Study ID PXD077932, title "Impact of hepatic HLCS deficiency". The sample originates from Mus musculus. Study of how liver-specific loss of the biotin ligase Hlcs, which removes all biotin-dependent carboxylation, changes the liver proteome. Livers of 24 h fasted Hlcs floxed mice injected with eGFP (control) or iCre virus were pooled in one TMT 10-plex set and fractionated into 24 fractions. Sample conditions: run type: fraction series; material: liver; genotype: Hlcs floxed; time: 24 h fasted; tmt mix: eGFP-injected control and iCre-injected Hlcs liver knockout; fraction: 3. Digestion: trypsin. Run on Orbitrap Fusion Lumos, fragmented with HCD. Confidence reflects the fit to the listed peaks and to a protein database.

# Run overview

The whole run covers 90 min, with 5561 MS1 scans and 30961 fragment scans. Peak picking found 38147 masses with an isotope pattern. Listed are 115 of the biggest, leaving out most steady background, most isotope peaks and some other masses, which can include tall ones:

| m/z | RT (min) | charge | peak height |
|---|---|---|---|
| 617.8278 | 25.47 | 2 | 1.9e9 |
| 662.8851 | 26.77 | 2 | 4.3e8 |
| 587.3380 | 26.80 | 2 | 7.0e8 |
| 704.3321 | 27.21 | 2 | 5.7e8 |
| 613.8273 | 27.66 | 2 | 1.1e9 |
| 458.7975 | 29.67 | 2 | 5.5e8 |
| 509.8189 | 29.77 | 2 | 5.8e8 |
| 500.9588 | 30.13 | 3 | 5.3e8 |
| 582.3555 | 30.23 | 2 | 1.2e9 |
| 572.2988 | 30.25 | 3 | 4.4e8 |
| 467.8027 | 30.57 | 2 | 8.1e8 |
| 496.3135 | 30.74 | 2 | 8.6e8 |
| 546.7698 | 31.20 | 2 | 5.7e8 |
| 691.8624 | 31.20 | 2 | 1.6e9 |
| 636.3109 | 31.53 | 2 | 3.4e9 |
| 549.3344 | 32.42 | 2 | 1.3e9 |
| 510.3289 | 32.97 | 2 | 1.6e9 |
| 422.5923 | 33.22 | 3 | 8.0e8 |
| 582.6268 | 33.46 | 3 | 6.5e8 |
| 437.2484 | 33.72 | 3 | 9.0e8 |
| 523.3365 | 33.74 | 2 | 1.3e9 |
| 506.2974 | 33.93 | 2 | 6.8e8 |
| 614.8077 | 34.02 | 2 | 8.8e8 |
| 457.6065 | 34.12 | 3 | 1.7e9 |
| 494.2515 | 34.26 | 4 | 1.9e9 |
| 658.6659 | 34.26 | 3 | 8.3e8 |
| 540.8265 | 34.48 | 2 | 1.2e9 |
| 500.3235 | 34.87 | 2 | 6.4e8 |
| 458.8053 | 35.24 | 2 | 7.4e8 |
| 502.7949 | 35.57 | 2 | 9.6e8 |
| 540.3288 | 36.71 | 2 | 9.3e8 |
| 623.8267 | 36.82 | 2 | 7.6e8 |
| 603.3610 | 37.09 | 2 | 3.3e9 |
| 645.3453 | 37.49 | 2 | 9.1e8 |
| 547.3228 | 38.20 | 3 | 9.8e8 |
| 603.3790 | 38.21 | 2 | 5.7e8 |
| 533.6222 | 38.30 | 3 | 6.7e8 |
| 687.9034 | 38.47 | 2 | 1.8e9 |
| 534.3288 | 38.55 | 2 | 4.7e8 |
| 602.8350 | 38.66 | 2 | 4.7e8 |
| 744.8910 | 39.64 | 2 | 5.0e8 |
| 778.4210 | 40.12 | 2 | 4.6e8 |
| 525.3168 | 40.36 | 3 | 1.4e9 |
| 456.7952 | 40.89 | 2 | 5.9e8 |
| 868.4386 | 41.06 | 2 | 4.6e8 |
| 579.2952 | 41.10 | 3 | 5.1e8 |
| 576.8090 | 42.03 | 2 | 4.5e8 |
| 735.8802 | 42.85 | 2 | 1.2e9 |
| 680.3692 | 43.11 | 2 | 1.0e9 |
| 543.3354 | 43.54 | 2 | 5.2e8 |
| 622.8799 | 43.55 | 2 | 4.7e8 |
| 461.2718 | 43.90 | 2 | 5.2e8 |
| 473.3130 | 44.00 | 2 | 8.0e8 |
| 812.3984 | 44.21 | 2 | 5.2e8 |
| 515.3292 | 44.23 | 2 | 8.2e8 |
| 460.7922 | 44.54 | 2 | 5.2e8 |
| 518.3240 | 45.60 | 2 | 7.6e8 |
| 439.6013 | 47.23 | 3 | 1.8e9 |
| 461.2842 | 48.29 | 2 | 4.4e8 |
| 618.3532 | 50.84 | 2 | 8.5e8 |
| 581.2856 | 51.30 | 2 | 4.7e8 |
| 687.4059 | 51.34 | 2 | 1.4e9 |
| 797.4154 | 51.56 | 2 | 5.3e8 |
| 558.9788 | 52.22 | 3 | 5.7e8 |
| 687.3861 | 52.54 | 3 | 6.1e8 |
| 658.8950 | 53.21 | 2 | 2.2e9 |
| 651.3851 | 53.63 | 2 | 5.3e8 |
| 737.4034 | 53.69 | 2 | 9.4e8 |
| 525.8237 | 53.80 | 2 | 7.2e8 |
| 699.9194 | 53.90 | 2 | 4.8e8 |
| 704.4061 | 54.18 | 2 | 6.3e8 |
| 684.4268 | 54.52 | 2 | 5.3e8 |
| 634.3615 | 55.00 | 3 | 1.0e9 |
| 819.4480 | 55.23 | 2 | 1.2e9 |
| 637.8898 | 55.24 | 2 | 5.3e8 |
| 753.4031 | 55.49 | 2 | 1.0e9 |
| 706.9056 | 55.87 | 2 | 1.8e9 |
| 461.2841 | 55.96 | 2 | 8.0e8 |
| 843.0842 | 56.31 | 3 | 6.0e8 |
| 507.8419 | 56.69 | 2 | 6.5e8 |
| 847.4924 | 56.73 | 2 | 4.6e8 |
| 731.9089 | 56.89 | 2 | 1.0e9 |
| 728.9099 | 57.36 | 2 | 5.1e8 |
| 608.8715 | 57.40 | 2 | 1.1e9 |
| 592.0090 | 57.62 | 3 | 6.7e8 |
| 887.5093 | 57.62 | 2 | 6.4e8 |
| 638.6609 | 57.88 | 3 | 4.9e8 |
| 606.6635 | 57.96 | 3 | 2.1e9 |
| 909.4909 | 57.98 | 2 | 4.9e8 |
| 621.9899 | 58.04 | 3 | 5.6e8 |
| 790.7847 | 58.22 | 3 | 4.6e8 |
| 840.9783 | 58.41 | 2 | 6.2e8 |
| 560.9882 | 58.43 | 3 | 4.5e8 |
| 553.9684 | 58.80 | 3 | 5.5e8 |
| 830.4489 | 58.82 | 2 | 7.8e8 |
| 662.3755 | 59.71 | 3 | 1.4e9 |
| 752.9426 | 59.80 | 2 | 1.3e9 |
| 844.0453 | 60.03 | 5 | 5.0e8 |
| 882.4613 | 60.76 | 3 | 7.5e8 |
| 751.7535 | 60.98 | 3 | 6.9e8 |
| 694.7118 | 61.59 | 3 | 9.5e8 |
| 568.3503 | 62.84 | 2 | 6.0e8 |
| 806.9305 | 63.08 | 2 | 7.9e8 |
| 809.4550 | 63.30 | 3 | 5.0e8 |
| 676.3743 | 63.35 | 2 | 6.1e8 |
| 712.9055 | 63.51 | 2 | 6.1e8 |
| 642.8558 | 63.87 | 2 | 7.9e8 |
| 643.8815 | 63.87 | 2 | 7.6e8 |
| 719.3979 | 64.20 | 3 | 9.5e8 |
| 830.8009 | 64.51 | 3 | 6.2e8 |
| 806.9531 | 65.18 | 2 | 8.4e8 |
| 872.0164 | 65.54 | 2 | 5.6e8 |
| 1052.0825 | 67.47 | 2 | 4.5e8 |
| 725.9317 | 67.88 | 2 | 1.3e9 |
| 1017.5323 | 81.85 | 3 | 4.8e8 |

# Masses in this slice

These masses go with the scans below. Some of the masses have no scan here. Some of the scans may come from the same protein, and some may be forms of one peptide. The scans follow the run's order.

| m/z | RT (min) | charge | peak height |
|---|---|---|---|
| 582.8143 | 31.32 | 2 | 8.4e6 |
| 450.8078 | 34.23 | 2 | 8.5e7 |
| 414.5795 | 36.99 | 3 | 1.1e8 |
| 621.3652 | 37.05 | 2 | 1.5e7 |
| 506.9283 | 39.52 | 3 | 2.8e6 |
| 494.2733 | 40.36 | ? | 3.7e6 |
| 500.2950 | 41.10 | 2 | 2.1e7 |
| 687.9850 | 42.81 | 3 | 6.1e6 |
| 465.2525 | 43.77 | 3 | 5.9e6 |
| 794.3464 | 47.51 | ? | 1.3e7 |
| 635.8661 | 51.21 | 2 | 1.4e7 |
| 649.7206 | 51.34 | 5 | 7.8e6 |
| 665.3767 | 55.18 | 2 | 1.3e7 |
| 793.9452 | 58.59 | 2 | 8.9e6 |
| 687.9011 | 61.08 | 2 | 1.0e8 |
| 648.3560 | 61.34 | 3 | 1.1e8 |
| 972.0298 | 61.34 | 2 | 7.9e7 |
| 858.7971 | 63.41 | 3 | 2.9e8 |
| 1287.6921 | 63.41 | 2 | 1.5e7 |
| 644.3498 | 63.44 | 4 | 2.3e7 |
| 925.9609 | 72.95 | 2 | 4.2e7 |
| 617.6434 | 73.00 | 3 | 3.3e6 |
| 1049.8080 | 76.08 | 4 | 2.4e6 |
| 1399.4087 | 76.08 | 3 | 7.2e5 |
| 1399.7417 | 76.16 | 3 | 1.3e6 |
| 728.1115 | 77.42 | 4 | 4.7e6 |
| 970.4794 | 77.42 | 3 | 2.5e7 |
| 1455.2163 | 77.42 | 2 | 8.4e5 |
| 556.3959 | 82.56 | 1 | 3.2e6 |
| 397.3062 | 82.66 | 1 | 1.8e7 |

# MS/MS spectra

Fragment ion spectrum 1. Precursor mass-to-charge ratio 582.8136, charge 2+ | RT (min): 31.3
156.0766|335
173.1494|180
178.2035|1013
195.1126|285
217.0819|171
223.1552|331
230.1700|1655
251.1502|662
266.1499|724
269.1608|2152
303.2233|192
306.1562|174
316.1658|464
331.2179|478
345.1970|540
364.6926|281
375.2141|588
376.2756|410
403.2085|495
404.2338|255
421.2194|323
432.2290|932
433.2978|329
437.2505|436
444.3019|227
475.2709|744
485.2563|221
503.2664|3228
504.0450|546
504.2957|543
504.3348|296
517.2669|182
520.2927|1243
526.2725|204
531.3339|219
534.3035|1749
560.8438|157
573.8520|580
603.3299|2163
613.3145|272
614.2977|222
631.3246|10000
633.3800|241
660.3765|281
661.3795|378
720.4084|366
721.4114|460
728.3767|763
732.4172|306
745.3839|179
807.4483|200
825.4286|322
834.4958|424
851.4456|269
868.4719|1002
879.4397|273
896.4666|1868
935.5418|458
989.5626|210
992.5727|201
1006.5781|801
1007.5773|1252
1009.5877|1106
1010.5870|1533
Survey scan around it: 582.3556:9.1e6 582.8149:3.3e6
Top hit: (tmt)-DSAQPPAHL
Estimated probability: 99%
Competing matches: none
Source protein: Copper chaperone for superoxide dismutase (Ccs, Q9WU84)
Fragment annotation:
631.3246: b_4
503.2664: b_3
603.3299: a_4
269.1608: y_2
896.4666: b_7
534.3035: y_5
230.1700: intact tag
868.4719: a_7
432.2290: b_2
728.3767: b_5
475.2709: a_3
266.1499: PPA internal
251.1502: y_2-18
345.1970: b_1
403.2085: PPAH internal
437.2505: y_4
825.4286: b_6
195.1126: PP internal
879.4397: b_7-17
613.3145: b_4-18
404.2338: a_2
614.2977: b_4-17
485.2563: b_3-18
517.2669: b_8^2
306.1562: PAH internal

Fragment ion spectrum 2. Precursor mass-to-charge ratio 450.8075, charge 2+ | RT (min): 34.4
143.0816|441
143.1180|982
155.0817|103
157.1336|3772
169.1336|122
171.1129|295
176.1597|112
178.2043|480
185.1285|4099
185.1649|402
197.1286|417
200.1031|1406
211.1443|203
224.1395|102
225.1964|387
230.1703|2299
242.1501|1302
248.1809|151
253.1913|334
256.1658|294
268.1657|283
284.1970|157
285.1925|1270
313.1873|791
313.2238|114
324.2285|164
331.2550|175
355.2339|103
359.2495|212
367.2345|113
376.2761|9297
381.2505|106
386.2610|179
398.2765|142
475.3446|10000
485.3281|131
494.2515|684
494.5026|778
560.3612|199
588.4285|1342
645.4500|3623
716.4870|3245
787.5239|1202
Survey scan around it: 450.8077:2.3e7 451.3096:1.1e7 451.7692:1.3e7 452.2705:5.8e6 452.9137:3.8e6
Top hit: IAAGLVK(tmt)
Estimated probability: 99%
Competing matches: none
Source protein: Aldo-keto reductase family 1, member C19 (Akr1c19, G3X9Y6)
Fragment annotation:
475.3446: y_2
376.2761: y_1
185.1285: b_2
157.1336: a_2
645.4500: y_4
716.4870: y_5
230.1703: intact tag
200.1031: AAG internal
588.4285: y_3
242.1501: AGL internal
285.1925: a_4
787.5239: y_6
143.1180: GL-28 internal
313.1873: b_4
143.0816: AA internal
171.1129: GL internal
256.1658: b_3
359.2495: y_1-17

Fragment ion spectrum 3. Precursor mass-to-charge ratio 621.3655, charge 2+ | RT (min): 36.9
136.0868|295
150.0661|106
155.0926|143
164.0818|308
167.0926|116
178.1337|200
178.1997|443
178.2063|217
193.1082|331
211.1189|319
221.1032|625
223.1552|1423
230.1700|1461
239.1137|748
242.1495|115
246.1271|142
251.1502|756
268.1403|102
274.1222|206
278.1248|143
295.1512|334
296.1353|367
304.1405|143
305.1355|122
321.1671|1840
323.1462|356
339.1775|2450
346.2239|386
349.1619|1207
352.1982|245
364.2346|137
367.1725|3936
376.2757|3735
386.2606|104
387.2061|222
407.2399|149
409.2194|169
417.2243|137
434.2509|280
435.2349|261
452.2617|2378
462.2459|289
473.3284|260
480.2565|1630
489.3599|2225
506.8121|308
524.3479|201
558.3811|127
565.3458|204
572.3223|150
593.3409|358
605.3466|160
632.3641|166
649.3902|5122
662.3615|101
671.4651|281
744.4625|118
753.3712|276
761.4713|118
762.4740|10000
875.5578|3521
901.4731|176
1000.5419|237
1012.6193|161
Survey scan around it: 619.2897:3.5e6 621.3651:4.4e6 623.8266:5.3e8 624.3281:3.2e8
Top hit: AGTHILC(cam)IK(tmt)
Estimated probability: 99%
Competing matches: none
Source protein: Pyruvate carboxylase, mitochondrial (Pc, Q05920)
Fragment annotation:
762.4740: y_4
649.3902: y_3
367.1725: b_4
376.2757: y_1
875.5578: y_5
339.1775: a_4
452.2617: a_5
489.3599: y_2
480.2565: b_5
230.1700: intact tag
223.1552: HI-28 internal
349.1619: b_4-18
251.1502: HI internal
239.1137: TH internal
221.1032: TH-18 internal
296.1353: GTH internal
593.3409: b_6
211.1189: TH-28 internal
506.8121: y_6^2
462.2459: b_5-18
753.3712: b_7
352.1982: THI internal
387.2061: ILC(cam) internal
274.1222: LC(cam) internal
565.3458: a_6
409.2194: GTHI internal
632.3641: y_3-17
1012.6193: y_6
278.1248: GTH-18 internal
246.1271: LC(cam)-28 internal
364.2346: HIL internal
744.4625: y_4-18

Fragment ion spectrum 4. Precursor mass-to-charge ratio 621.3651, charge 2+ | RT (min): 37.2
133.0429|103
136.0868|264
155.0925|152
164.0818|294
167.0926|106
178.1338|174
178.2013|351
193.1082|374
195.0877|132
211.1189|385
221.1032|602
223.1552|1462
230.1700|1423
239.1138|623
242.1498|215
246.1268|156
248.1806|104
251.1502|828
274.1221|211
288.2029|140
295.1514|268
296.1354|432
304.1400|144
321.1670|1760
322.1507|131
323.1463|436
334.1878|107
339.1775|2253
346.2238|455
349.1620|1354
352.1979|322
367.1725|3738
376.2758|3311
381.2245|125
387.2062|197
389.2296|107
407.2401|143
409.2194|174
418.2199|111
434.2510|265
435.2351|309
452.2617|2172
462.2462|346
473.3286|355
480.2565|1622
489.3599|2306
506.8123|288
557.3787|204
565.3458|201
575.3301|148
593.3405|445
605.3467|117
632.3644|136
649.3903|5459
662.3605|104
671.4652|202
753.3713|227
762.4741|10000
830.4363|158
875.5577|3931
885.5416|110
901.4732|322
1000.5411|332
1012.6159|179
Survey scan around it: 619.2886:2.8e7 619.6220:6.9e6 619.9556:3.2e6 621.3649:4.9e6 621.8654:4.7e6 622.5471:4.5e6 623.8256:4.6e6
Same precursor as scan 3 and at about the same time. Recurring here: that scan's b_7, y_1, y_2, y_3, y_4, y_5, y_6 and y_6^2.
Top hit: AGTHILC(cam)IK(tmt)
Estimated probability: 99%
Competing matches: none
Source protein: Pyruvate carboxylase, mitochondrial (Pc, Q05920)
Fragment annotation:
762.4741: y_4
649.3903: y_3
875.5577: y_5
367.1725: b_4
376.2758: y_1
489.3599: y_2
339.1775: a_4
452.2617: a_5
480.2565: b_5
223.1552: HI-28 internal
230.1700: intact tag
349.1620: b_4-18
251.1502: HI internal
239.1138: TH internal
221.1032: TH-18 internal
593.3405: b_6
296.1354: GTH internal
211.1189: TH-28 internal
462.2462: b_5-18
352.1979: THI internal
506.8123: y_6^2
753.3713: b_7
274.1221: LC(cam) internal
565.3458: a_6
387.2062: ILC(cam) internal
1012.6159: y_6
409.2194: GTHI internal
246.1268: LC(cam)-28 internal
575.3301: b_6-18
632.3644: y_3-17
334.1878: THI-18 internal
133.0429: C(cam) immonium

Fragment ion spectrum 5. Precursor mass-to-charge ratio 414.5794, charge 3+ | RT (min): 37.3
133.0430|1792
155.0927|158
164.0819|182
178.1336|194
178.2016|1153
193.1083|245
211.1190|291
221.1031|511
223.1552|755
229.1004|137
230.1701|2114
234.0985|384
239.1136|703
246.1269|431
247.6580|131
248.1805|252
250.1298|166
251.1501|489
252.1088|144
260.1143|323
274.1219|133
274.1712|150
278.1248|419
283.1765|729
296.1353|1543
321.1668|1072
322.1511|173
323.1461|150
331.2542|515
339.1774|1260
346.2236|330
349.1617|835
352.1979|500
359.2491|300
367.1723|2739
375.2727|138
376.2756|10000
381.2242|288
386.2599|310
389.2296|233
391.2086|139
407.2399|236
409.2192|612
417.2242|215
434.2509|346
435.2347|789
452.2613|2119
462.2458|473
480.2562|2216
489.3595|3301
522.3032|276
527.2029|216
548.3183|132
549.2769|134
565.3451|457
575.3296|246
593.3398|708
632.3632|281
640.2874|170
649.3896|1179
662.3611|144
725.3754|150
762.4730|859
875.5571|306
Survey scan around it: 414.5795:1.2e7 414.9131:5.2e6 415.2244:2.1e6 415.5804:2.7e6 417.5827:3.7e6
The same neutral mass as scan 3, at another charge and at about the same time. Shared peaks include scan 3's b_4, b_5, b_6, y_1, y_2, y_3, y_4 and y_5.
Top hit: AGTHILC(cam)IK(tmt)
Estimated probability: 99%
Competing matches: none
Source protein: Pyruvate carboxylase, mitochondrial (Pc, Q05920)
Fragment annotation:
376.2756: y_1
489.3595: y_2
367.1723: b_4
480.2562: b_5
452.2613: a_5
230.1701: intact tag
133.0430: C(cam) immonium
296.1353: GTH internal
339.1774: a_4
649.3896: y_3
762.4730: y_4
349.1617: b_4-18
223.1552: HI-28 internal
593.3398: b_6
239.1136: TH internal
409.2192: GTHI internal
221.1031: TH-18 internal
352.1979: THI internal
251.1501: HI internal
462.2458: b_5-18
565.3451: a_6
246.1269: LC(cam)-28 internal
278.1248: GTH-18 internal
875.5571: y_5
359.2491: y_1-17
211.1190: TH-28 internal
632.3632: y_3-17
575.3296: b_6-18
274.1219: LC(cam) internal

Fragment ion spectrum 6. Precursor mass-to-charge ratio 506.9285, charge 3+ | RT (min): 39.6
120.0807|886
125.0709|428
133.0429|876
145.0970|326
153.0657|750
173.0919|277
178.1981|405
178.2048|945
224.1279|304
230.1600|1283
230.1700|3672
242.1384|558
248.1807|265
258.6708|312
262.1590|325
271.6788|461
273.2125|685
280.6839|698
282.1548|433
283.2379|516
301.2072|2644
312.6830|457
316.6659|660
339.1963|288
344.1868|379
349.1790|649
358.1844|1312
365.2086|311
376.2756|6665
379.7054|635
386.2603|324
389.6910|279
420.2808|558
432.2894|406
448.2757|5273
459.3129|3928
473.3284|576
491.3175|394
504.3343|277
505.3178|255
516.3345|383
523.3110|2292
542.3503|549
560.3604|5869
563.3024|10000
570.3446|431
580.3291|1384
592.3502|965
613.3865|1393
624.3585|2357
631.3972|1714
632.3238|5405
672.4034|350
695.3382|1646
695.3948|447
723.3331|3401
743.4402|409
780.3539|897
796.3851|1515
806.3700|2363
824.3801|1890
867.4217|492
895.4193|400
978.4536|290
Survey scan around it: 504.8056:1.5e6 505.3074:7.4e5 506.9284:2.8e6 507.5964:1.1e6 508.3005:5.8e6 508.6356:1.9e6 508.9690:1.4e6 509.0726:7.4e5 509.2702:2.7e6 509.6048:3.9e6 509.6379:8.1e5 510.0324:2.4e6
Top hit: (tmt)-AFDC(cam)TATM(ox)K(tmt)
Estimated probability: 99%
Competing matches: none
Source protein: Pyruvate carboxylase, mitochondrial (Pc, Q05920)
Fragment annotation:
563.3024: b_3
376.2756: y_1
560.3604: y_3-64
448.2757: b_2
459.3129: y_2-64
230.1700: intact tag
723.3331: b_4
301.2072: b_1
806.3700: b_5-18
624.3585: y_3
523.3110: y_2
824.3801: b_5
631.3972: y_4-64
695.3382: a_4
796.3851: a_5
230.1600: y_2-64^2
120.0807: F immonium
133.0429: C(cam) immonium
280.6839: y_3-64^2
273.2125: a_1
420.2808: a_2
867.4217: a_6
312.6830: y_3^2
695.3948: y_4
895.4193: b_6
145.0970: TA-28 internal
262.1590: y_2^2
978.4536: b_7-18
339.1963: y_4-18^2
173.0919: TA internal

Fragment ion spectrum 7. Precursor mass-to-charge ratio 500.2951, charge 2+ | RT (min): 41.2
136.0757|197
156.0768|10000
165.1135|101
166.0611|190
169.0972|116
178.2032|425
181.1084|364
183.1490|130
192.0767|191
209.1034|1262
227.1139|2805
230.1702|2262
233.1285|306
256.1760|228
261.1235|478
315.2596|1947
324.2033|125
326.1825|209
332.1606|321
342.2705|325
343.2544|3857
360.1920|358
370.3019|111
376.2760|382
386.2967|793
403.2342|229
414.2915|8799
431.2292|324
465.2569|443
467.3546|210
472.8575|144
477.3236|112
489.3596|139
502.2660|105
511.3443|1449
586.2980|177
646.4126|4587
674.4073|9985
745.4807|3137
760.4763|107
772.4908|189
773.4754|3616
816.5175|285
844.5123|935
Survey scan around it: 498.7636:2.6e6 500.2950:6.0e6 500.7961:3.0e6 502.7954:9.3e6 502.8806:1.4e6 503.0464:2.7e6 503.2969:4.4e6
Top hit: (tmt)-IAPYVAH
Estimated probability: 98%
Competing matches: none
Source protein: Pyruvate carboxylase, mitochondrial (Pc, Q05920)
Fragment annotation:
156.0768: y_1
674.4073: b_4
414.2915: b_2
646.4126: a_4
343.2544: b_1
773.4754: b_5
745.4807: a_5
227.1139: y_2
230.1702: intact tag
315.2596: a_1
511.3443: b_3
209.1034: y_2-18
844.5123: b_6
386.2967: a_2
261.1235: PY internal
360.1920: PYV internal
431.2292: APYV internal
332.1606: APY internal
233.1285: PY-28 internal
816.5175: a_6
326.1825: y_3
136.0757: Y immonium
586.2980: y_5
169.0972: AP internal

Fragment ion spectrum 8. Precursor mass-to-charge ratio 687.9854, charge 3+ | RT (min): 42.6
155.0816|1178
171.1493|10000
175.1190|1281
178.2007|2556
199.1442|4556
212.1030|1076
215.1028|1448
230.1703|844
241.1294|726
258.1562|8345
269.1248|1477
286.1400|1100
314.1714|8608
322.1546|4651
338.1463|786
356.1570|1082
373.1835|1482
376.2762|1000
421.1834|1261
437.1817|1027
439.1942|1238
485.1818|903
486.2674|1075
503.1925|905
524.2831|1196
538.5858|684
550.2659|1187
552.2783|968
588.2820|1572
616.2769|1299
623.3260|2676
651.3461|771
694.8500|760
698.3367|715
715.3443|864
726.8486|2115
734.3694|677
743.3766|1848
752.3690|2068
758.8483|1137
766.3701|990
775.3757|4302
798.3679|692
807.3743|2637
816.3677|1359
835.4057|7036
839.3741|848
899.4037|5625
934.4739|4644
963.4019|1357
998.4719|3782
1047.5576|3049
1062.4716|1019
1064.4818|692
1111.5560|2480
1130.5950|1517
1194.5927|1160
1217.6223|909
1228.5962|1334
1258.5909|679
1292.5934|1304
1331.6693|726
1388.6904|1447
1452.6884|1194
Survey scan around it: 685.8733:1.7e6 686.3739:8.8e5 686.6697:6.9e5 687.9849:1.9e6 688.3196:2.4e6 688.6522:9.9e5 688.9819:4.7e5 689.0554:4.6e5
Top hit: unidentified

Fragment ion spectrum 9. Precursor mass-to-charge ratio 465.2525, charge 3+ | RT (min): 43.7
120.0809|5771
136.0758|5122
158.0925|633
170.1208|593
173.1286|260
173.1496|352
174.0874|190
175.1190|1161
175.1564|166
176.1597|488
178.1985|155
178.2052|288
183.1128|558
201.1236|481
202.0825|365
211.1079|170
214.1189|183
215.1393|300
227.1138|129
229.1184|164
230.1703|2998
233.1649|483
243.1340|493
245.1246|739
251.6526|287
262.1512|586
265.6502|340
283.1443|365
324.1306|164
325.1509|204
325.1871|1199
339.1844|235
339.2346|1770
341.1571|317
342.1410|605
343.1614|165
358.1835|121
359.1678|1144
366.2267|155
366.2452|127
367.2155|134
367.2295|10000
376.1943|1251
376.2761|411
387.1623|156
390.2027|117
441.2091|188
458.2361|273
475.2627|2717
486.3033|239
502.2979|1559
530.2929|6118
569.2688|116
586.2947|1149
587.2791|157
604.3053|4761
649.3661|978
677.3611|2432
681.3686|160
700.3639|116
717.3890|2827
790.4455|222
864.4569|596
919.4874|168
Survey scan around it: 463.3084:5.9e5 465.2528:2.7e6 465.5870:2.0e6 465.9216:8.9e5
Top hit: (tmt)-HYFIEVNSR
Estimated probability: 99%
Competing matches: none
Source protein: Pyruvate carboxylase, mitochondrial (Pc, Q05920)
Fragment annotation:
367.2295: b_1
530.2929: b_2
120.0809: F immonium
136.0758: Y immonium
604.3053: y_5
230.1703: intact tag
717.3890: y_6
475.2627: y_4
677.3611: b_3
339.2346: a_1
502.2979: a_2
376.1943: y_3
175.1190: y_1
586.2947: y_5-18
359.1678: y_3-17
649.3661: a_3
245.1246: y_2-17
158.0925: y_1-17
864.4569: y_7
262.1512: y_2
243.1340: IE internal
201.1236: EV-28 internal
202.0825: NS internal
265.6502: b_2^2
215.1393: IE-28 internal
458.2361: y_4-17
339.1844: b_3^2
790.4455: b_4
325.1509: EVN-18 internal
174.0874: NS-28 internal
214.1189: VN internal
211.1079: EV-18 internal
919.4874: b_5
343.1614: EVN internal
229.1184: EV internal
587.2791: y_5-17
358.1835: y_3-18
390.2027: FIE internal
700.3639: y_6-17

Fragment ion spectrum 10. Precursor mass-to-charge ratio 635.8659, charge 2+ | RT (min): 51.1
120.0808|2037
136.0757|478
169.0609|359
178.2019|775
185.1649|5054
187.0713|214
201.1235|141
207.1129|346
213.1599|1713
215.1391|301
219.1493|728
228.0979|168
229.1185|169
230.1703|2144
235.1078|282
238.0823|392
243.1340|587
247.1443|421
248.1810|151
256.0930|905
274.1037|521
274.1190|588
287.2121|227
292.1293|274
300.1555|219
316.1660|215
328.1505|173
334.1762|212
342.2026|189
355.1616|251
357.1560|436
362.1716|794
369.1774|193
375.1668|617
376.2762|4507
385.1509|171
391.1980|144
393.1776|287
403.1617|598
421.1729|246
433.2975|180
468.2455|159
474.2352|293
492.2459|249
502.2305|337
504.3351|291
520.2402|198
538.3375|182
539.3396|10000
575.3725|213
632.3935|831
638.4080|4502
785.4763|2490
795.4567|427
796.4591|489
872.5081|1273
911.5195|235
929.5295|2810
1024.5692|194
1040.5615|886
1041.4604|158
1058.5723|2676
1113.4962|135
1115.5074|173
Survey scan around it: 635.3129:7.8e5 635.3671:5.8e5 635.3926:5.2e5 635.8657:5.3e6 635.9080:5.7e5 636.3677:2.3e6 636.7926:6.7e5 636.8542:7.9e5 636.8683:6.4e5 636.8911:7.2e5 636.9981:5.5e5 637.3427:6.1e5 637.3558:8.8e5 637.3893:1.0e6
Top hit: VIEGSFVYK(tmt)
Estimated probability: 99%
Competing matches: none
Source protein: Rab GDP dissociation inhibitor beta (Gdi2, Q61598)
Fragment annotation:
539.3396: y_2
185.1649: a_2
376.2762: y_1
638.4080: y_3
929.5295: y_6
1058.5723: y_7
785.4763: y_4
230.1703: intact tag
120.0808: F immonium
213.1599: b_2
872.5081: y_5
256.0930: EGS-18 internal
1040.5615: y_7-18
219.1493: FV-28 internal
274.1190: GSF-18 internal
243.1340: IE internal
274.1037: EGS internal
136.0757: Y immonium
247.1443: FV internal
169.0609: EG-18 internal
207.1129: SF-28 internal
215.1391: IE-28 internal
235.1078: SF internal
292.1293: GSF internal
421.1729: EGSF internal
911.5195: y_6-18
300.1555: IEG internal
316.1660: SFV-18 internal
187.0713: EG internal
334.1762: SFV internal
342.2026: b_3
468.2455: b_5-18
391.1980: GSFV internal

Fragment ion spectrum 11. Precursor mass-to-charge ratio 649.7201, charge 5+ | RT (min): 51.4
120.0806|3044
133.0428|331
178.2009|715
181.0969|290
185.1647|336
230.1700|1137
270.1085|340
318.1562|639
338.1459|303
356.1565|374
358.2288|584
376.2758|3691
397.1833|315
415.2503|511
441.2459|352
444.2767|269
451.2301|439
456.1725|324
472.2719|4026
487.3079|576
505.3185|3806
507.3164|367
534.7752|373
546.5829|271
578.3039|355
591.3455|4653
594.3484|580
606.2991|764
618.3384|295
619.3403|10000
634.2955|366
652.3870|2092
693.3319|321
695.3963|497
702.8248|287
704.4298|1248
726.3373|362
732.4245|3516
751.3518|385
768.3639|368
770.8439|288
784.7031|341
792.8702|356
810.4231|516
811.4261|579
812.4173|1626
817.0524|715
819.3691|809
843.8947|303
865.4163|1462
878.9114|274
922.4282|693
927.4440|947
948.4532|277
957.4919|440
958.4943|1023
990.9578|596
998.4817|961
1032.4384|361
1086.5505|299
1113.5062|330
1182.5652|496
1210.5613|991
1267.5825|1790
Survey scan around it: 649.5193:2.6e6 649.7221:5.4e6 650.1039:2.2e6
Top hit: (tmt)-QGGFLPGGGSLHSAM(ox)TPHGPDADC(cam)FEK(tmt)
Estimated probability: 98%
Competing matches: none
Source protein: Homogentisate 1,2-dioxygenase (Hgd, O09173)
Fragment annotation:
619.3403: b_4
591.3455: a_4
472.2719: b_3
505.3185: y_2
376.2758: y_1
732.4245: b_5
120.0806: F immonium
652.3870: y_3
1267.5825: y_9
812.4173: y_4
704.4298: a_5
230.1700: intact tag
1210.5613: y_8
998.4817: y_6
927.4440: y_5
358.2288: b_1
487.3079: y_2-18
415.2503: b_2
751.3518: y_11^2
356.1565: PGGGS internal
634.2955: y_9^2
792.8702: y_12-18^2
270.1085: GPD internal
133.0428: C(cam) immonium
1113.5062: y_7
702.8248: y_10^2
444.2767: a_3

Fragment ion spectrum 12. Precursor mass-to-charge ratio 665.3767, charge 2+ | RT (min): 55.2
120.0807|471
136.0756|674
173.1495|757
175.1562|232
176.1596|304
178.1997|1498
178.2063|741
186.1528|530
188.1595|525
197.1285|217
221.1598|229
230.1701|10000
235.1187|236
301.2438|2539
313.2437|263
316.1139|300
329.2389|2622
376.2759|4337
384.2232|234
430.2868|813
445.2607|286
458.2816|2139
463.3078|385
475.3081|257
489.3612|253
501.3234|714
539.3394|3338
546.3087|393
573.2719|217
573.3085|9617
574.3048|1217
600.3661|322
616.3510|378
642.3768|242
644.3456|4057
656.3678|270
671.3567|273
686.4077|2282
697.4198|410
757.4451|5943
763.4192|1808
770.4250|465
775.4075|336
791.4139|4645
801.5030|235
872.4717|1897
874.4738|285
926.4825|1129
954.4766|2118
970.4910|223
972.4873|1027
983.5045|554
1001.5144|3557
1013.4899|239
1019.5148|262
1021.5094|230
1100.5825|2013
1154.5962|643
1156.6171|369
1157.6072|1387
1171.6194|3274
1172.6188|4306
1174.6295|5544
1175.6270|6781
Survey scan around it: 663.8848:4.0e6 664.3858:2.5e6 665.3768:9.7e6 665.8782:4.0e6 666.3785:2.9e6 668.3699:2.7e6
Top hit: (tmt)-VEDAFYK(tmt)
Estimated probability: 99%
Competing matches: none
Source protein: Mitochondrial transcription rescue factor 1 (Mtres1, Q9CQF4)
Fragment annotation:
230.1701: intact tag
573.3085: b_3
757.4451: y_4
791.4139: b_5
376.2759: y_1
644.3456: b_4
1001.5144: y_6
539.3394: y_2
329.2389: b_1
301.2438: a_1
686.4077: y_3
458.2816: b_2
954.4766: b_6
872.4717: y_5
763.4192: a_5
926.4825: a_6
430.2868: a_2
136.0756: Y immonium
983.5045: y_6-18
120.0807: F immonium
616.3510: a_4
316.1139: EDA internal
656.3678: p-18^2

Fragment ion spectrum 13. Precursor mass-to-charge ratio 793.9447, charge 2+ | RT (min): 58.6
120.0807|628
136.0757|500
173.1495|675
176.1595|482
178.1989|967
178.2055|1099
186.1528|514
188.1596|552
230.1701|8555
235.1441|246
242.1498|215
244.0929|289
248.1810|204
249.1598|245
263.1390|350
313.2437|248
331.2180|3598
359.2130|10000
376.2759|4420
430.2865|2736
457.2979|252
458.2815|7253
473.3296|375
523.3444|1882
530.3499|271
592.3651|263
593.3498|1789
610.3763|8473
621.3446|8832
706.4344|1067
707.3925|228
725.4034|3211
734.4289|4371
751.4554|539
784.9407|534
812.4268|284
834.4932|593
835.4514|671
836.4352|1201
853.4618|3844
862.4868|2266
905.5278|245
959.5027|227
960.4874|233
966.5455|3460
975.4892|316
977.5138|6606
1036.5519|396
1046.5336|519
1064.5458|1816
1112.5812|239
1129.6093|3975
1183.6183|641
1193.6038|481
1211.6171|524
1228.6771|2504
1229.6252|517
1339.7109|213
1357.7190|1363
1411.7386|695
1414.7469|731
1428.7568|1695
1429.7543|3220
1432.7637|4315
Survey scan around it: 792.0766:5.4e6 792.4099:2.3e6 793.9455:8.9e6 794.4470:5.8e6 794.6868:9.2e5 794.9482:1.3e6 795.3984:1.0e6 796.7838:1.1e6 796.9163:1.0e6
Top hit: (tmt)-EVYLQDSFK(tmt)
Estimated probability: 99%
Competing matches: none
Source protein: 5'-AMP-activated protein kinase subunit gamma-1 (Prkag1, O54950)
Fragment annotation:
359.2130: b_1
621.3446: b_3
230.1701: intact tag
610.3763: y_3
458.2815: b_2
977.5138: b_6
376.2759: y_1
734.4289: b_4
1129.6093: y_7
853.4618: y_5
331.2180: a_1
966.5455: y_6
725.4034: y_4
430.2865: a_2
1228.6771: y_8
862.4868: b_5
523.3444: y_2
1064.5458: b_7
593.3498: a_3
836.4352: y_5-17
706.4344: a_4
835.4514: y_5-18
1183.6183: a_8
120.0807: F immonium
834.4932: a_5
784.9407: p-18^2
1211.6171: b_8
1046.5336: b_7-18
136.0757: Y immonium
1193.6038: b_8-18
1036.5519: a_7
263.1390: VY internal
244.0929: QD internal
592.3651: y_3-18
235.1441: VY-28 internal
1112.5812: y_7-17
960.4874: b_6-17
707.3925: y_4-18
959.5027: b_6-18
242.1498: LQ internal

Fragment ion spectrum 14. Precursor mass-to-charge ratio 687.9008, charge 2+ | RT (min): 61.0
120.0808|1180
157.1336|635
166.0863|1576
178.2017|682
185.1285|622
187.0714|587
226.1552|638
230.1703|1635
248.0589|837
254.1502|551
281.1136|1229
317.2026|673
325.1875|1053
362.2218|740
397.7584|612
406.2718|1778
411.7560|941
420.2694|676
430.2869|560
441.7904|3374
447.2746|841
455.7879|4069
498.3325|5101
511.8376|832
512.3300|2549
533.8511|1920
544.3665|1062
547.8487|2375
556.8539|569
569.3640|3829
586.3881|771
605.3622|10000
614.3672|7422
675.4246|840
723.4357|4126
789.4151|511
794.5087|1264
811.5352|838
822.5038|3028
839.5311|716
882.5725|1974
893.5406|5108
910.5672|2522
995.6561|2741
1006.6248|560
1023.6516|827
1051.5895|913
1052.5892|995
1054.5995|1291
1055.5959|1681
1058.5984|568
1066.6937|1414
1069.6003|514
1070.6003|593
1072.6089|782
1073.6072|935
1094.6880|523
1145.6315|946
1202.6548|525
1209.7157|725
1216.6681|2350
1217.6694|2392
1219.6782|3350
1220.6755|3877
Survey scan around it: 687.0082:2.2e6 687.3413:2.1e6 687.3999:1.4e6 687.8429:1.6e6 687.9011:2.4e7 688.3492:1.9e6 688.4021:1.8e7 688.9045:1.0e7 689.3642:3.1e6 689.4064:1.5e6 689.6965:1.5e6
Top hit: (tmt)-SLRPGVAIADF
Estimated probability: 99%
Competing matches: none
Source protein: Homogentisate 1,2-dioxygenase (Hgd, O09173)
Fragment annotation:
605.3622: b_10^2
893.5406: b_7-17
723.4357: b_5-17
455.7879: b_7^2
569.3640: b_3-17
822.5038: b_6-17
995.6561: a_8
512.3300: b_8^2
910.5672: b_7
547.8487: b_9^2
882.5725: a_7
230.1703: intact tag
166.0863: y_1
1066.6937: a_9
281.1136: y_2
120.0808: F immonium
325.1875: PGVA internal
411.7560: b_6-17^2
447.2746: b_7-17^2
811.5352: a_6
1023.6516: b_8
586.3881: b_3
362.2218: b_5-17^2
1209.7157: b_10
839.5311: b_6
420.2694: b_6^2
317.2026: b_1
157.1336: AI-28 internal
185.1285: AI internal
187.0714: AD internal
1058.5984: y_10
430.2869: b_2
1006.6248: b_8-17
254.1502: PGV internal
1094.6880: b_9
789.4151: y_8

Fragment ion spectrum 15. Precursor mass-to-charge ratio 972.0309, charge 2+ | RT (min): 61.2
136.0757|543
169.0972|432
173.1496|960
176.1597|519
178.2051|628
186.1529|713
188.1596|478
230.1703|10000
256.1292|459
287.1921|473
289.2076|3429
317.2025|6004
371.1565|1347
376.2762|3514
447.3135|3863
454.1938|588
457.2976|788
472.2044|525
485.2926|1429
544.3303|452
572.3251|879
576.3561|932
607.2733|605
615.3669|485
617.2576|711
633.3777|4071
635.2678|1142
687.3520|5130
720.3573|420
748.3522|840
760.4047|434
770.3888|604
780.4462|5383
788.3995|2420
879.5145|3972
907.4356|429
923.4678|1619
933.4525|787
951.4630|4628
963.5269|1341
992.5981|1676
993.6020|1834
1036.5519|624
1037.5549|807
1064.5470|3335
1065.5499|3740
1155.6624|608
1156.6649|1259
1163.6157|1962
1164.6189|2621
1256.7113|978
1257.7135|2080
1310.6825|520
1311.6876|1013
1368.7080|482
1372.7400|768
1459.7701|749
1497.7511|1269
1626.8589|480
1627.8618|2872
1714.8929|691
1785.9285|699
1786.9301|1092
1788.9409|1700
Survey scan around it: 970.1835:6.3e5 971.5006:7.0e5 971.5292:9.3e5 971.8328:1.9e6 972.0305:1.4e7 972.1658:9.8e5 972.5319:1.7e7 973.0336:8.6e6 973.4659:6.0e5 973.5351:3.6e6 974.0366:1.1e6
Top hit: (tmt)-SPASDTYIVFGEAK(tmt)
Estimated probability: 99%
Competing matches: none
Source protein: Nascent polypeptide-associated complex subunit alpha (Naca, Q60817)
Fragment annotation:
230.1703: intact tag
317.2025: b_1
780.4462: y_5
687.3520: b_5
951.4630: b_7
633.3777: y_4
879.5145: y_6
447.3135: y_2
1065.5499: b_8 13C
376.2762: y_1
289.2076: a_1
1064.5470: b_8
1164.6189: b_9 13C
788.3995: b_6
1163.6157: b_9
993.6020: y_7 13C
992.5981: y_7
923.4678: a_7
485.2926: b_3
371.1565: PASD internal
635.2678: PASDTY internal
1256.7113: y_9
576.3561: y_3
572.3251: b_4
1037.5549: a_8 13C
457.2976: a_3
933.4525: b_7-18
1036.5519: a_8
1155.6624: y_8
770.3888: b_6-18
136.0757: Y immonium
472.2044: PASDT internal
1310.6825: b_10
615.3669: y_4-18
1626.8589: y_13
256.1292: PAS internal
544.3303: a_4
760.4047: a_6
169.0972: PA internal

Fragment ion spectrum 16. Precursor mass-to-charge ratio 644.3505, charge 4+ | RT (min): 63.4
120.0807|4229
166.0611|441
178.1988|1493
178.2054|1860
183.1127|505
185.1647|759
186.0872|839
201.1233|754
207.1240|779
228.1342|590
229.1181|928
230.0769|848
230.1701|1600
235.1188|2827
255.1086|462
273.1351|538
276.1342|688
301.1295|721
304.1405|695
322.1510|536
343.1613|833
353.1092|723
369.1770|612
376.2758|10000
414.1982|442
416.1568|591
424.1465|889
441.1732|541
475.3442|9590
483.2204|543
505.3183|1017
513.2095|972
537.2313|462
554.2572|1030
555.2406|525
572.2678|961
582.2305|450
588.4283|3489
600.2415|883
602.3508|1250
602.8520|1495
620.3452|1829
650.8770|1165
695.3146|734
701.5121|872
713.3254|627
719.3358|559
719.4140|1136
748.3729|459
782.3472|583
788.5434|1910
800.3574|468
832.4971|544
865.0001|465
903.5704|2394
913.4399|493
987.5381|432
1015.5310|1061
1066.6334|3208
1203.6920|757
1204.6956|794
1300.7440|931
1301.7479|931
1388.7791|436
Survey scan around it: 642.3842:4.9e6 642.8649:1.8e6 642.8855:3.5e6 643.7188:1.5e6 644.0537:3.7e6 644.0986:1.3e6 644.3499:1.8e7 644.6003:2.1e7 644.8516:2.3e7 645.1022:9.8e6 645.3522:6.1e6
Top hit: LDNASAFQGAVISPHYDSLLVK(tmt)
Estimated probability: 99%
Competing matches: none
Source protein: Pyruvate carboxylase, mitochondrial (Pc, Q05920)
Fragment annotation:
376.2758: y_1
475.3442: y_2
120.0807: F immonium
588.4283: y_3
1066.6334: y_7
235.1188: PH internal
903.5704: y_6
788.5434: y_5
230.1701: intact tag
602.8520: y_8^2 13C
602.3508: y_8^2
650.8770: y_9^2
554.2572: b_6-18
513.2095: PHYD internal
572.2678: b_6
1301.7479: y_9 13C
1300.7440: y_9
229.1181: b_2
600.2415: PHYDS internal
701.5121: y_4
230.0769: DN internal
186.0872: NA internal
343.1613: b_3
1204.6956: y_8 13C
207.1240: PH-28 internal
1203.6920: y_8
201.1233: a_2
301.1295: HY internal
304.1405: SPH-18 internal
276.1342: FQ internal
713.3254: PHYDSL internal
416.1568: HYD internal
228.1342: GAV internal
719.3358: b_7
483.2204: b_5-18
273.1351: HY-28 internal
322.1510: SPH internal
555.2406: b_6-17
414.1982: b_4

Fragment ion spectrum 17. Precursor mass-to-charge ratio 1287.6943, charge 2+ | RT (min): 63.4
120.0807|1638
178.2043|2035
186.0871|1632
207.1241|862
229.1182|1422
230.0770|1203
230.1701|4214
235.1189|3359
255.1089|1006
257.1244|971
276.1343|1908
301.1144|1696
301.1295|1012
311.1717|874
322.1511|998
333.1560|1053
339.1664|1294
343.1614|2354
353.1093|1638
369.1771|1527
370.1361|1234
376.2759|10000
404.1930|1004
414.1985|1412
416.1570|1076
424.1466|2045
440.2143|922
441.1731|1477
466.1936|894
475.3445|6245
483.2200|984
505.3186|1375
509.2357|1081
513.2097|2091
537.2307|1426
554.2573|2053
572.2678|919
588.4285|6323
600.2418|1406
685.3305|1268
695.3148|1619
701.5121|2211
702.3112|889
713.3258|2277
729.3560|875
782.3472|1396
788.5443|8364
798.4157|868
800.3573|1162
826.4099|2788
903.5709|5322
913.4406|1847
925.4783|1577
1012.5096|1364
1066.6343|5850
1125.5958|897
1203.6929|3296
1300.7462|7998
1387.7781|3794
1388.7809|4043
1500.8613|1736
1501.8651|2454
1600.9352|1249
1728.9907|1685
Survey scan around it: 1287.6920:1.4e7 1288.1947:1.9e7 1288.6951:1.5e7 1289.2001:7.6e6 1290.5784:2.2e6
The same neutral mass as scan 16, at another charge and at about the same time. Recurring here: that scan's y_2, y_3, y_4, y_5, y_6, y_7, y_8 and y_9.
Top hit: LDNASAFQGAVISPHYDSLLVK(tmt)
Estimated probability: 99%
Competing matches: none
Source protein: Pyruvate carboxylase, mitochondrial (Pc, Q05920)
Fragment annotation:
376.2759: y_1
788.5443: y_5
1300.7462: y_9
588.4285: y_3
475.3445: y_2
1066.6343: y_7
903.5709: y_6
230.1701: intact tag
1388.7809: y_10 13C
1387.7781: y_10
235.1189: PH internal
1203.6929: y_8
1501.8651: y_11 13C
343.1614: b_3
713.3258: PHYDSL internal
701.5121: y_4
513.2097: PHYD internal
554.2573: b_6-18
276.1343: FQ internal
1500.8613: y_11
301.1144: DNA internal
120.0807: F immonium
186.0871: NA internal
229.1182: b_2
414.1985: b_4
600.2418: PHYDS internal
230.0770: DN internal
416.1570: HYD internal
333.1560: FQG internal
301.1295: HY internal
404.1930: AFQG internal
322.1511: SPH internal
483.2200: b_5-18
257.1244: QGA internal
572.2678: b_6
702.3112: b_7-17
207.1241: PH-28 internal

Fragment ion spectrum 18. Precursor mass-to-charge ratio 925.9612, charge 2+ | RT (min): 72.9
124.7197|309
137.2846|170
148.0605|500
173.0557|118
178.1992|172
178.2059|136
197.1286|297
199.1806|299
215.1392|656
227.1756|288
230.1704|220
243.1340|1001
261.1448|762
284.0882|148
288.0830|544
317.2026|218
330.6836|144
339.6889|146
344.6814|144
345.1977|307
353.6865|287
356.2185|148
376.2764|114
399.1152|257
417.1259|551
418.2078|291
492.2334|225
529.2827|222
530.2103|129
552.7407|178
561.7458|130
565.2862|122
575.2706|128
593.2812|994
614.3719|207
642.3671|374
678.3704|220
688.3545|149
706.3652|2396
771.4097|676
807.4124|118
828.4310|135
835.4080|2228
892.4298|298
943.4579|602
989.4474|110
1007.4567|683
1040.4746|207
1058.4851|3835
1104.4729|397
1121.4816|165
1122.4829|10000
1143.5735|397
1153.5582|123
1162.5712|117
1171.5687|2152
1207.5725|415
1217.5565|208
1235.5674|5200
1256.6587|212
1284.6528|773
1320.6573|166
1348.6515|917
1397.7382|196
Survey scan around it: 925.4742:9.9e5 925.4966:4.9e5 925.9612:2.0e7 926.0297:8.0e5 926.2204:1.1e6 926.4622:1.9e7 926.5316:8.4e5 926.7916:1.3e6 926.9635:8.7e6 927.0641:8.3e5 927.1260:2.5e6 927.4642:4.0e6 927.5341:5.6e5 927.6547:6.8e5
Top hit: (tmt)-DM(ox)TLEGDDLILEIE
Estimated probability: 99%
Competing matches: none
Source protein: Pyruvate carboxylase, mitochondrial (Pc, Q05920)
Fragment annotation:
1122.4829: b_8
1235.5674: b_9
1058.4851: b_8-64
706.3652: b_4
835.4080: b_5
1171.5687: b_9-64
243.1340: y_2-18
593.2812: b_3
1348.6515: b_10
1284.6528: b_10-64
261.1448: y_2
1007.4567: b_7
771.4097: b_5-64
215.1392: TL internal
943.4579: b_7-64
417.1259: EGDD internal
288.0830: GDD internal
148.0605: y_1
1207.5725: a_9
1104.4729: b_8-18
642.3671: b_4-64
345.1977: b_1
199.1806: LI-28 internal
892.4298: b_6
197.1286: TL-18 internal
227.1756: LI internal
492.2334: b_2
529.2827: b_3-64
678.3704: a_4
230.1704: intact tag
317.2026: a_1
1217.5565: b_9-18
1397.7382: b_11-64
1320.6573: a_10
688.3545: b_4-18
356.2185: ILE internal
828.4310: b_6-64
575.2706: b_3-18
565.2862: a_3
173.0557: GD internal
807.4124: a_5
989.4474: b_7-18

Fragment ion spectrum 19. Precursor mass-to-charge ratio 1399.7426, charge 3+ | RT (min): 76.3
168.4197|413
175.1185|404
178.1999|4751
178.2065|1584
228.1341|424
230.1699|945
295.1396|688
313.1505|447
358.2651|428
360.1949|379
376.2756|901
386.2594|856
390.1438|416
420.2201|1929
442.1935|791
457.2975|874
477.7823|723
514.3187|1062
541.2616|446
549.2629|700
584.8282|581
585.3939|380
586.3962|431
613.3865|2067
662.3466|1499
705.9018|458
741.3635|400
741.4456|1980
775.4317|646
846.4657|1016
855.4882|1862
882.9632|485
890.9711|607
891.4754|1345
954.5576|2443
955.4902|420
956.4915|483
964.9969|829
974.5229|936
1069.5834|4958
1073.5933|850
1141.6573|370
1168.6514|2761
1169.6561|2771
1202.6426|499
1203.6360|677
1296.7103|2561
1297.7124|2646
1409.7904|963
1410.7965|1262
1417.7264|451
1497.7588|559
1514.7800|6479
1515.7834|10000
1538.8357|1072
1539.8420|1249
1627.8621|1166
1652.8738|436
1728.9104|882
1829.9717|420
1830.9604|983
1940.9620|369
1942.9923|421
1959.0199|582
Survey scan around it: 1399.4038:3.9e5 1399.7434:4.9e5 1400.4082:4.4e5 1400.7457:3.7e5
Top hit: (tmt)-GVAGVQNVDVQLENQM(ox)VLVQTTLPSQEVQALLESTGR picked at isotope +1
Estimated probability: 98%
Competing matches: none
Source protein: Copper chaperone for superoxide dismutase (Ccs, Q9WU84)
Fragment annotation:
1515.7834: y_14 13C
1514.7800: y_14
1069.5834: b_9
1169.6561: b_10 13C
1168.6514: b_10
1297.7124: b_11 13C
1296.7103: b_11
954.5576: b_8
613.3865: b_5
741.4456: b_6
420.2201: y_4
855.4882: b_7
662.3466: y_6
1410.7965: b_12 13C
1539.8420: b_13 13C
1627.8621: y_15
1538.8357: b_13
514.3187: b_4
846.4657: y_8
1830.9604: y_17 13C
1409.7904: b_12
230.1699: intact tag
974.5229: y_9
1728.9104: y_16
457.2975: b_3
386.2594: b_2
1073.5933: y_10
442.1935: PSQE internal
549.2629: y_5
295.1396: PSQ-18 internal
1203.6360: y_11 13C
775.4317: y_7
1497.7588: y_14-17
1202.6426: y_11
1417.7264: y_13
313.1505: PSQ internal
541.2616: PSQEV internal
1652.8738: b_14
586.3962: a_5 13C
358.2651: a_2
228.1341: VQ internal
1829.9717: y_17
390.1438: NQM(ox) internal
175.1185: y_1
585.3939: a_5
360.1949: M(ox)VL internal

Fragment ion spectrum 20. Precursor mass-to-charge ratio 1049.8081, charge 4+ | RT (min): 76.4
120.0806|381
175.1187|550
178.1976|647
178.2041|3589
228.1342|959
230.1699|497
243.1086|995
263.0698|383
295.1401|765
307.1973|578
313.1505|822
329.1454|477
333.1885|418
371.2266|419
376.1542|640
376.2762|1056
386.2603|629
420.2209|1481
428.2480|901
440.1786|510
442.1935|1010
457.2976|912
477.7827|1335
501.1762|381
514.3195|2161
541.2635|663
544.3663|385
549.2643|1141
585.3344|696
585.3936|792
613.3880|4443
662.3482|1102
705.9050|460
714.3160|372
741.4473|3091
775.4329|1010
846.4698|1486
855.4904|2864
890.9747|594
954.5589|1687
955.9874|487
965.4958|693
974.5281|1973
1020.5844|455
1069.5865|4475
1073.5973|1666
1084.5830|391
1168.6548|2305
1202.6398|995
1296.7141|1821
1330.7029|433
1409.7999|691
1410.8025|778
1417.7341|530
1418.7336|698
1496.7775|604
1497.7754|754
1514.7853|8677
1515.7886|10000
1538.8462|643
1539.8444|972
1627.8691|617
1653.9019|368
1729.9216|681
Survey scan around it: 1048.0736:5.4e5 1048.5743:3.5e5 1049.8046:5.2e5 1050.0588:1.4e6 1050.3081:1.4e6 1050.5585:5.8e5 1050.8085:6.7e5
Top hit: (tmt)-GVAGVQNVDVQLENQM(ox)VLVQTTLPSQEVQALLESTGR
Estimated probability: 99%
Competing matches: none
Source protein: Copper chaperone for superoxide dismutase (Ccs, Q9WU84)
Fragment annotation:
1515.7886: y_14 13C
1514.7853: y_14
1069.5865: b_9
613.3880: b_5
741.4473: b_6
855.4904: b_7
1168.6548: b_10
514.3195: b_4
974.5281: y_9
1296.7141: b_11
954.5589: b_8
1073.5973: y_10
846.4698: y_8
420.2209: y_4
549.2643: y_5
662.3482: y_6
442.1935: PSQE internal
775.4329: y_7
243.1086: QN internal
1202.6398: y_11
1539.8444: b_13 13C
228.1342: VQ internal
457.2976: b_3
313.1505: PSQ internal
585.3936: a_5
1410.8025: b_12 13C
295.1401: PSQ-18 internal
1497.7754: y_14-18 13C
1418.7336: y_13 13C
1409.7999: b_12
541.2635: PSQEV internal
1538.8462: b_13
386.2603: b_2
1627.8691: y_15
1496.7775: y_14-18
175.1187: y_1
1417.7341: y_13
230.1699: intact tag
329.1454: NVD internal
1330.7029: y_12
333.1885: y_3

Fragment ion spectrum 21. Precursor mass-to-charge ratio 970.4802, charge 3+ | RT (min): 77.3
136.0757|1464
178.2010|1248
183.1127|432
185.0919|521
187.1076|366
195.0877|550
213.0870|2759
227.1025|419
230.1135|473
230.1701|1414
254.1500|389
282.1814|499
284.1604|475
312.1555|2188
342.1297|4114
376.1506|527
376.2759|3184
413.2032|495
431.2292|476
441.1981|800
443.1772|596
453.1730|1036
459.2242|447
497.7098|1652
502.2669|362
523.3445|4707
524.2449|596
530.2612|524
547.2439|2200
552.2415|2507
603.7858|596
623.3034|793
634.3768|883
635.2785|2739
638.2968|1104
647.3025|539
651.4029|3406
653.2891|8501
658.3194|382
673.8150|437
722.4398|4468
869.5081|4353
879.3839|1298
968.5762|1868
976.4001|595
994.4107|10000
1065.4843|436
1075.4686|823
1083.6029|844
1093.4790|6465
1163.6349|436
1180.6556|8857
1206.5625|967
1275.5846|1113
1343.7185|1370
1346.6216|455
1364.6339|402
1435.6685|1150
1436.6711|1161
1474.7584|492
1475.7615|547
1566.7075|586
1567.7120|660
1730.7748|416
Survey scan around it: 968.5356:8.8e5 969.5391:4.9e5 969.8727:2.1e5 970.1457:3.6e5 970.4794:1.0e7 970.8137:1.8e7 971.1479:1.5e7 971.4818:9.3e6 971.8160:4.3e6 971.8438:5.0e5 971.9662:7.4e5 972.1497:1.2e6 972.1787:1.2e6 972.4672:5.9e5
Top hit: HGEEVTPEDVLSAAMYPDVFAQFK(tmt)
Estimated probability: 99%
Competing matches: none
Source protein: Pyruvate carboxylase, mitochondrial (Pc, Q05920)
Fragment annotation:
994.4107: b_9
1180.6556: y_8
653.2891: b_6
1093.4790: b_10
523.3445: y_2
722.4398: y_4
869.5081: y_5
342.1297: PED internal
651.4029: y_3
376.2759: y_1
213.0870: PD internal
635.2785: b_6-18
552.2415: b_5
547.2439: b_10^2
312.1555: PDV internal
968.5762: y_6
497.7098: b_9^2
136.0757: Y immonium
230.1701: intact tag
1343.7185: y_9
879.3839: b_8
1436.6711: b_14 13C
1435.6685: b_14
1275.5846: b_12-18
638.2968: b_12-18^2
453.1730: b_4
1206.5625: b_11
634.3768: y_3-17
1083.6029: y_7
1075.4686: b_10-18
441.1981: PEDV internal
1567.7120: b_15 13C
603.7858: b_11^2
443.1772: TPED internal
524.2449: a_5
976.4001: b_9-18
1566.7075: b_15
195.0877: b_2
1475.7615: y_10 13C
647.3025: b_12^2
376.1506: YPD internal
530.2612: PDVFA internal
185.0919: PD-28 internal
1474.7584: y_10
230.1135: SAA internal
1346.6216: b_13-18
459.2242: PDVF internal
673.8150: b_13-18^2
1065.4843: a_10
1163.6349: y_8-17
227.1025: PE internal
1364.6339: b_13
658.3194: PDVFAQ internal

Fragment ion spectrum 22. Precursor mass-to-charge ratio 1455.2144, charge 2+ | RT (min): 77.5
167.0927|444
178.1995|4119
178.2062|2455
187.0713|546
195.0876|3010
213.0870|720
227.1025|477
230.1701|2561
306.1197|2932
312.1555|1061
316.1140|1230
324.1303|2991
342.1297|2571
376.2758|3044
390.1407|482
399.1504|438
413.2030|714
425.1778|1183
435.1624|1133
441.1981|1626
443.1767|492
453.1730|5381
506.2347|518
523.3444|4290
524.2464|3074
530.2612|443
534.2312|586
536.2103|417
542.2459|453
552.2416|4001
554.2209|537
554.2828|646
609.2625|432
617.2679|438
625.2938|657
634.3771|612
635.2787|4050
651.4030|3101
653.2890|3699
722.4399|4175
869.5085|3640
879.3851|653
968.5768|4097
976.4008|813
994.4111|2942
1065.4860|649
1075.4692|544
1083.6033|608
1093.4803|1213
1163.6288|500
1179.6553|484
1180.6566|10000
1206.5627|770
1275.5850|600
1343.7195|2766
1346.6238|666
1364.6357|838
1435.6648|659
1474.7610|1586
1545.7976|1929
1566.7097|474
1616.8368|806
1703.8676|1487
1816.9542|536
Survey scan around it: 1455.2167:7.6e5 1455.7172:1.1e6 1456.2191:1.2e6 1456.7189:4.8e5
Same neutral mass as scan 21, in a different charge state and at about the same time. Recurring here: scan 21's y_3, y_4, y_5, y_6, y_7, y_8, y_9 and y_10.
Top hit: HGEEVTPEDVLSAAMYPDVFAQFK(tmt)
Estimated probability: 99%
Competing matches: none
Source protein: Pyruvate carboxylase, mitochondrial (Pc, Q05920)
Fragment annotation:
1180.6566: y_8
453.1730: b_4
523.3444: y_2
722.4399: y_4
968.5768: y_6
635.2787: b_6-18
552.2416: b_5
653.2890: b_6
869.5085: y_5
651.4030: y_3
524.2464: a_5
376.2758: y_1
195.0876: b_2
324.1303: b_3
994.4111: b_9
306.1197: b_3-18
1343.7195: y_9
342.1297: PED internal
230.1701: intact tag
1545.7976: y_11
441.1981: PEDV internal
1474.7610: y_10
1703.8676: y_13
316.1140: GEE internal
1093.4803: b_10
425.1778: a_4
435.1624: b_4-18
312.1555: PDV internal
1364.6357: b_13
976.4008: b_9-18
1616.8368: y_12
1206.5627: b_11
213.0870: PD internal
1346.6238: b_13-18
1435.6648: b_14
625.2938: a_6
879.3851: b_8
1065.4860: a_10
554.2828: PEDVL internal
634.3771: y_3-17
1083.6033: y_7
1275.5850: b_12-18
534.2312: b_5-18
187.0713: GE internal
1075.4692: b_10-18
1816.9542: y_14
1163.6288: y_8-17
443.1767: TPED internal
227.1025: PE internal
1566.7097: b_15
167.0927: a_2
530.2612: PDVFA internal

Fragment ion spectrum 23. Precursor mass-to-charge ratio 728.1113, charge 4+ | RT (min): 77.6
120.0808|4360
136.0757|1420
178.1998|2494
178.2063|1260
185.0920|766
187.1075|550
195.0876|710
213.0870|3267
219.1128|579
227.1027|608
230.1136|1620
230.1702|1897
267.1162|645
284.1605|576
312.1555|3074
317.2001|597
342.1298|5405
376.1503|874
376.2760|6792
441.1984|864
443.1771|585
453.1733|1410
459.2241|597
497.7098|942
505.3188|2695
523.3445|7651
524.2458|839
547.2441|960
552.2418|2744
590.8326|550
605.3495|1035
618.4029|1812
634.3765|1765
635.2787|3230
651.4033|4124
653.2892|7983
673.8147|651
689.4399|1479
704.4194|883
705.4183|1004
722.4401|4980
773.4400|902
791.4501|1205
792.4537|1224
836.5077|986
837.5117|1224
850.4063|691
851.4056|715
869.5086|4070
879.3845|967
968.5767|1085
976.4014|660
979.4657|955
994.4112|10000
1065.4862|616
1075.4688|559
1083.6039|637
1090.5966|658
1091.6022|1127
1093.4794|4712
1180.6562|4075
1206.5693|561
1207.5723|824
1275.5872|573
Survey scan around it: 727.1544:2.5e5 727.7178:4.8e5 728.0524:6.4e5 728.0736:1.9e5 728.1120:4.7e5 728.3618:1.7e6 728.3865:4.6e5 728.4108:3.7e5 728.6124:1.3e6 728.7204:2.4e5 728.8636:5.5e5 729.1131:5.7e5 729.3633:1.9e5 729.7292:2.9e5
Same neutral mass as scan 22, at another charge and at about the same time. The peaks in common include scan 22's y_1, y_2, y_3, y_4, y_5, y_6, y_7 and y_8.
Top hit: HGEEVTPEDVLSAAMYPDVFAQFK(tmt)
Estimated probability: 99%
Competing matches: none
Source protein: Pyruvate carboxylase, mitochondrial (Pc, Q05920)
Fragment annotation:
994.4112: b_9
653.2892: b_6
523.3445: y_2
376.2760: y_1
342.1298: PED internal
722.4401: y_4
1093.4794: b_10
120.0808: F immonium
651.4033: y_3
1180.6562: y_8
869.5086: y_5
213.0870: PD internal
635.2787: b_6-18
312.1555: PDV internal
552.2418: b_5
230.1702: intact tag
634.3765: y_3-17
230.1136: SAA internal
136.0757: Y immonium
453.1733: b_4
968.5767: y_6
705.4183: y_4-17
879.3845: b_8
547.2441: b_10^2
497.7098: b_9^2
376.1503: YPD internal
441.1984: PEDV internal
524.2458: a_5
1207.5723: b_11 13C
185.0920: PD-28 internal
195.0876: b_2
976.4014: b_9-18
673.8147: b_13-18^2
1083.6039: y_7
1065.4862: a_10
227.1027: PE internal
459.2241: PDVF internal
443.1771: TPED internal
219.1128: FA internal
1275.5872: b_12-18
1206.5693: b_11
1075.4688: b_10-18
590.8326: y_8^2

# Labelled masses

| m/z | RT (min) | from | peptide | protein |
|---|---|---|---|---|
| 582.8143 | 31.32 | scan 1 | (tmt)-DSAQPPAHL | Ccs |
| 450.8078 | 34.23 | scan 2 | IAAGLVK(tmt) | Akr1c19 |
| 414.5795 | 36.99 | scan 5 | AGTHILC(cam)IK(tmt) | Pc |
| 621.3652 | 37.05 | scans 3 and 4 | AGTHILC(cam)IK(tmt) | Pc |
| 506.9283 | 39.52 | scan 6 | (tmt)-AFDC(cam)TATM(ox)K(tmt) | Pc |
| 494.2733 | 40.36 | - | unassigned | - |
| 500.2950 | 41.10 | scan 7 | (tmt)-IAPYVAH | Pc |
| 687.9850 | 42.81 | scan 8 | unassigned | - |
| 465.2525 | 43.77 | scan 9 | (tmt)-HYFIEVNSR | Pc |
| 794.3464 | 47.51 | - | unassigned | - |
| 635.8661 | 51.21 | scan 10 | VIEGSFVYK(tmt) | Gdi2 |
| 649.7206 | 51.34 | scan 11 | (tmt)-QGGFLPGGGSLHSAM(ox)TPHGPDADC(cam)FEK(tmt) | Hgd |
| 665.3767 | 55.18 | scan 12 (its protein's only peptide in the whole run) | (tmt)-VEDAFYK(tmt) | Mtres1 (rests on one peptide) |
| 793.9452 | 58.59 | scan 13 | (tmt)-EVYLQDSFK(tmt) | Prkag1 |
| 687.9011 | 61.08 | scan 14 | (tmt)-SLRPGVAIADF | Hgd |
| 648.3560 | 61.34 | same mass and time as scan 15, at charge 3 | (tmt)-SPASDTYIVFGEAK(tmt) | Naca |
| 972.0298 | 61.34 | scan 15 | (tmt)-SPASDTYIVFGEAK(tmt) | Naca |
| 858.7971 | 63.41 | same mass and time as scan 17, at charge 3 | LDNASAFQGAVISPHYDSLLVK(tmt) | Pc |
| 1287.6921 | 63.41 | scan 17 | LDNASAFQGAVISPHYDSLLVK(tmt) | Pc |
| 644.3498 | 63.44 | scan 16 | LDNASAFQGAVISPHYDSLLVK(tmt) | Pc |
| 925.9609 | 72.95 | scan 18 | (tmt)-DM(ox)TLEGDDLILEIE | Pc |
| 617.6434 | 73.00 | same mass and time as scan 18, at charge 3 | (tmt)-DM(ox)TLEGDDLILEIE | Pc |
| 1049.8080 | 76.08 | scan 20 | (tmt)-GVAGVQNVDVQLENQM(ox)VLVQTTLPSQEVQALLESTGR | Ccs |
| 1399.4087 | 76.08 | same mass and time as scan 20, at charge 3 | (tmt)-GVAGVQNVDVQLENQM(ox)VLVQTTLPSQEVQALLESTGR | Ccs |
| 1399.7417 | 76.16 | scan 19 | (tmt)-GVAGVQNVDVQLENQM(ox)VLVQTTLPSQEVQALLESTGR picked at isotope +1 | Ccs |
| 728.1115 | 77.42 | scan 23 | HGEEVTPEDVLSAAMYPDVFAQFK(tmt) | Pc |
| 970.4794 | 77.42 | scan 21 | HGEEVTPEDVLSAAMYPDVFAQFK(tmt) | Pc |
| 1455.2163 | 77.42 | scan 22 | HGEEVTPEDVLSAAMYPDVFAQFK(tmt) | Pc |
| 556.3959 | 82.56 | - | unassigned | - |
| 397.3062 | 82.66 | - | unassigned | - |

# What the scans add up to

- Scans 1, 19 and 20: 2 peptides of Copper chaperone for superoxide dismutase (Ccs, Q9WU84). These scans cover residues 35-71 and 266-274 of its 274 residues.
- Scans 3, 4, 5, 6, 7, 9, 16, 17, 18, 21, 22 and 23: 7 peptides of Pyruvate carboxylase, mitochondrial (Pc, Q05920). These scans cover residues 320-328, 407-428, 590-596, 733-741, 847-855, 998-1021 and 1165-1178 of its 1178 residues.
- Scans 11 and 14: 2 peptides of Homogentisate 1,2-dioxygenase (Hgd, O09173). These scans cover residues 305-315 and 354-380 of its 445 residues.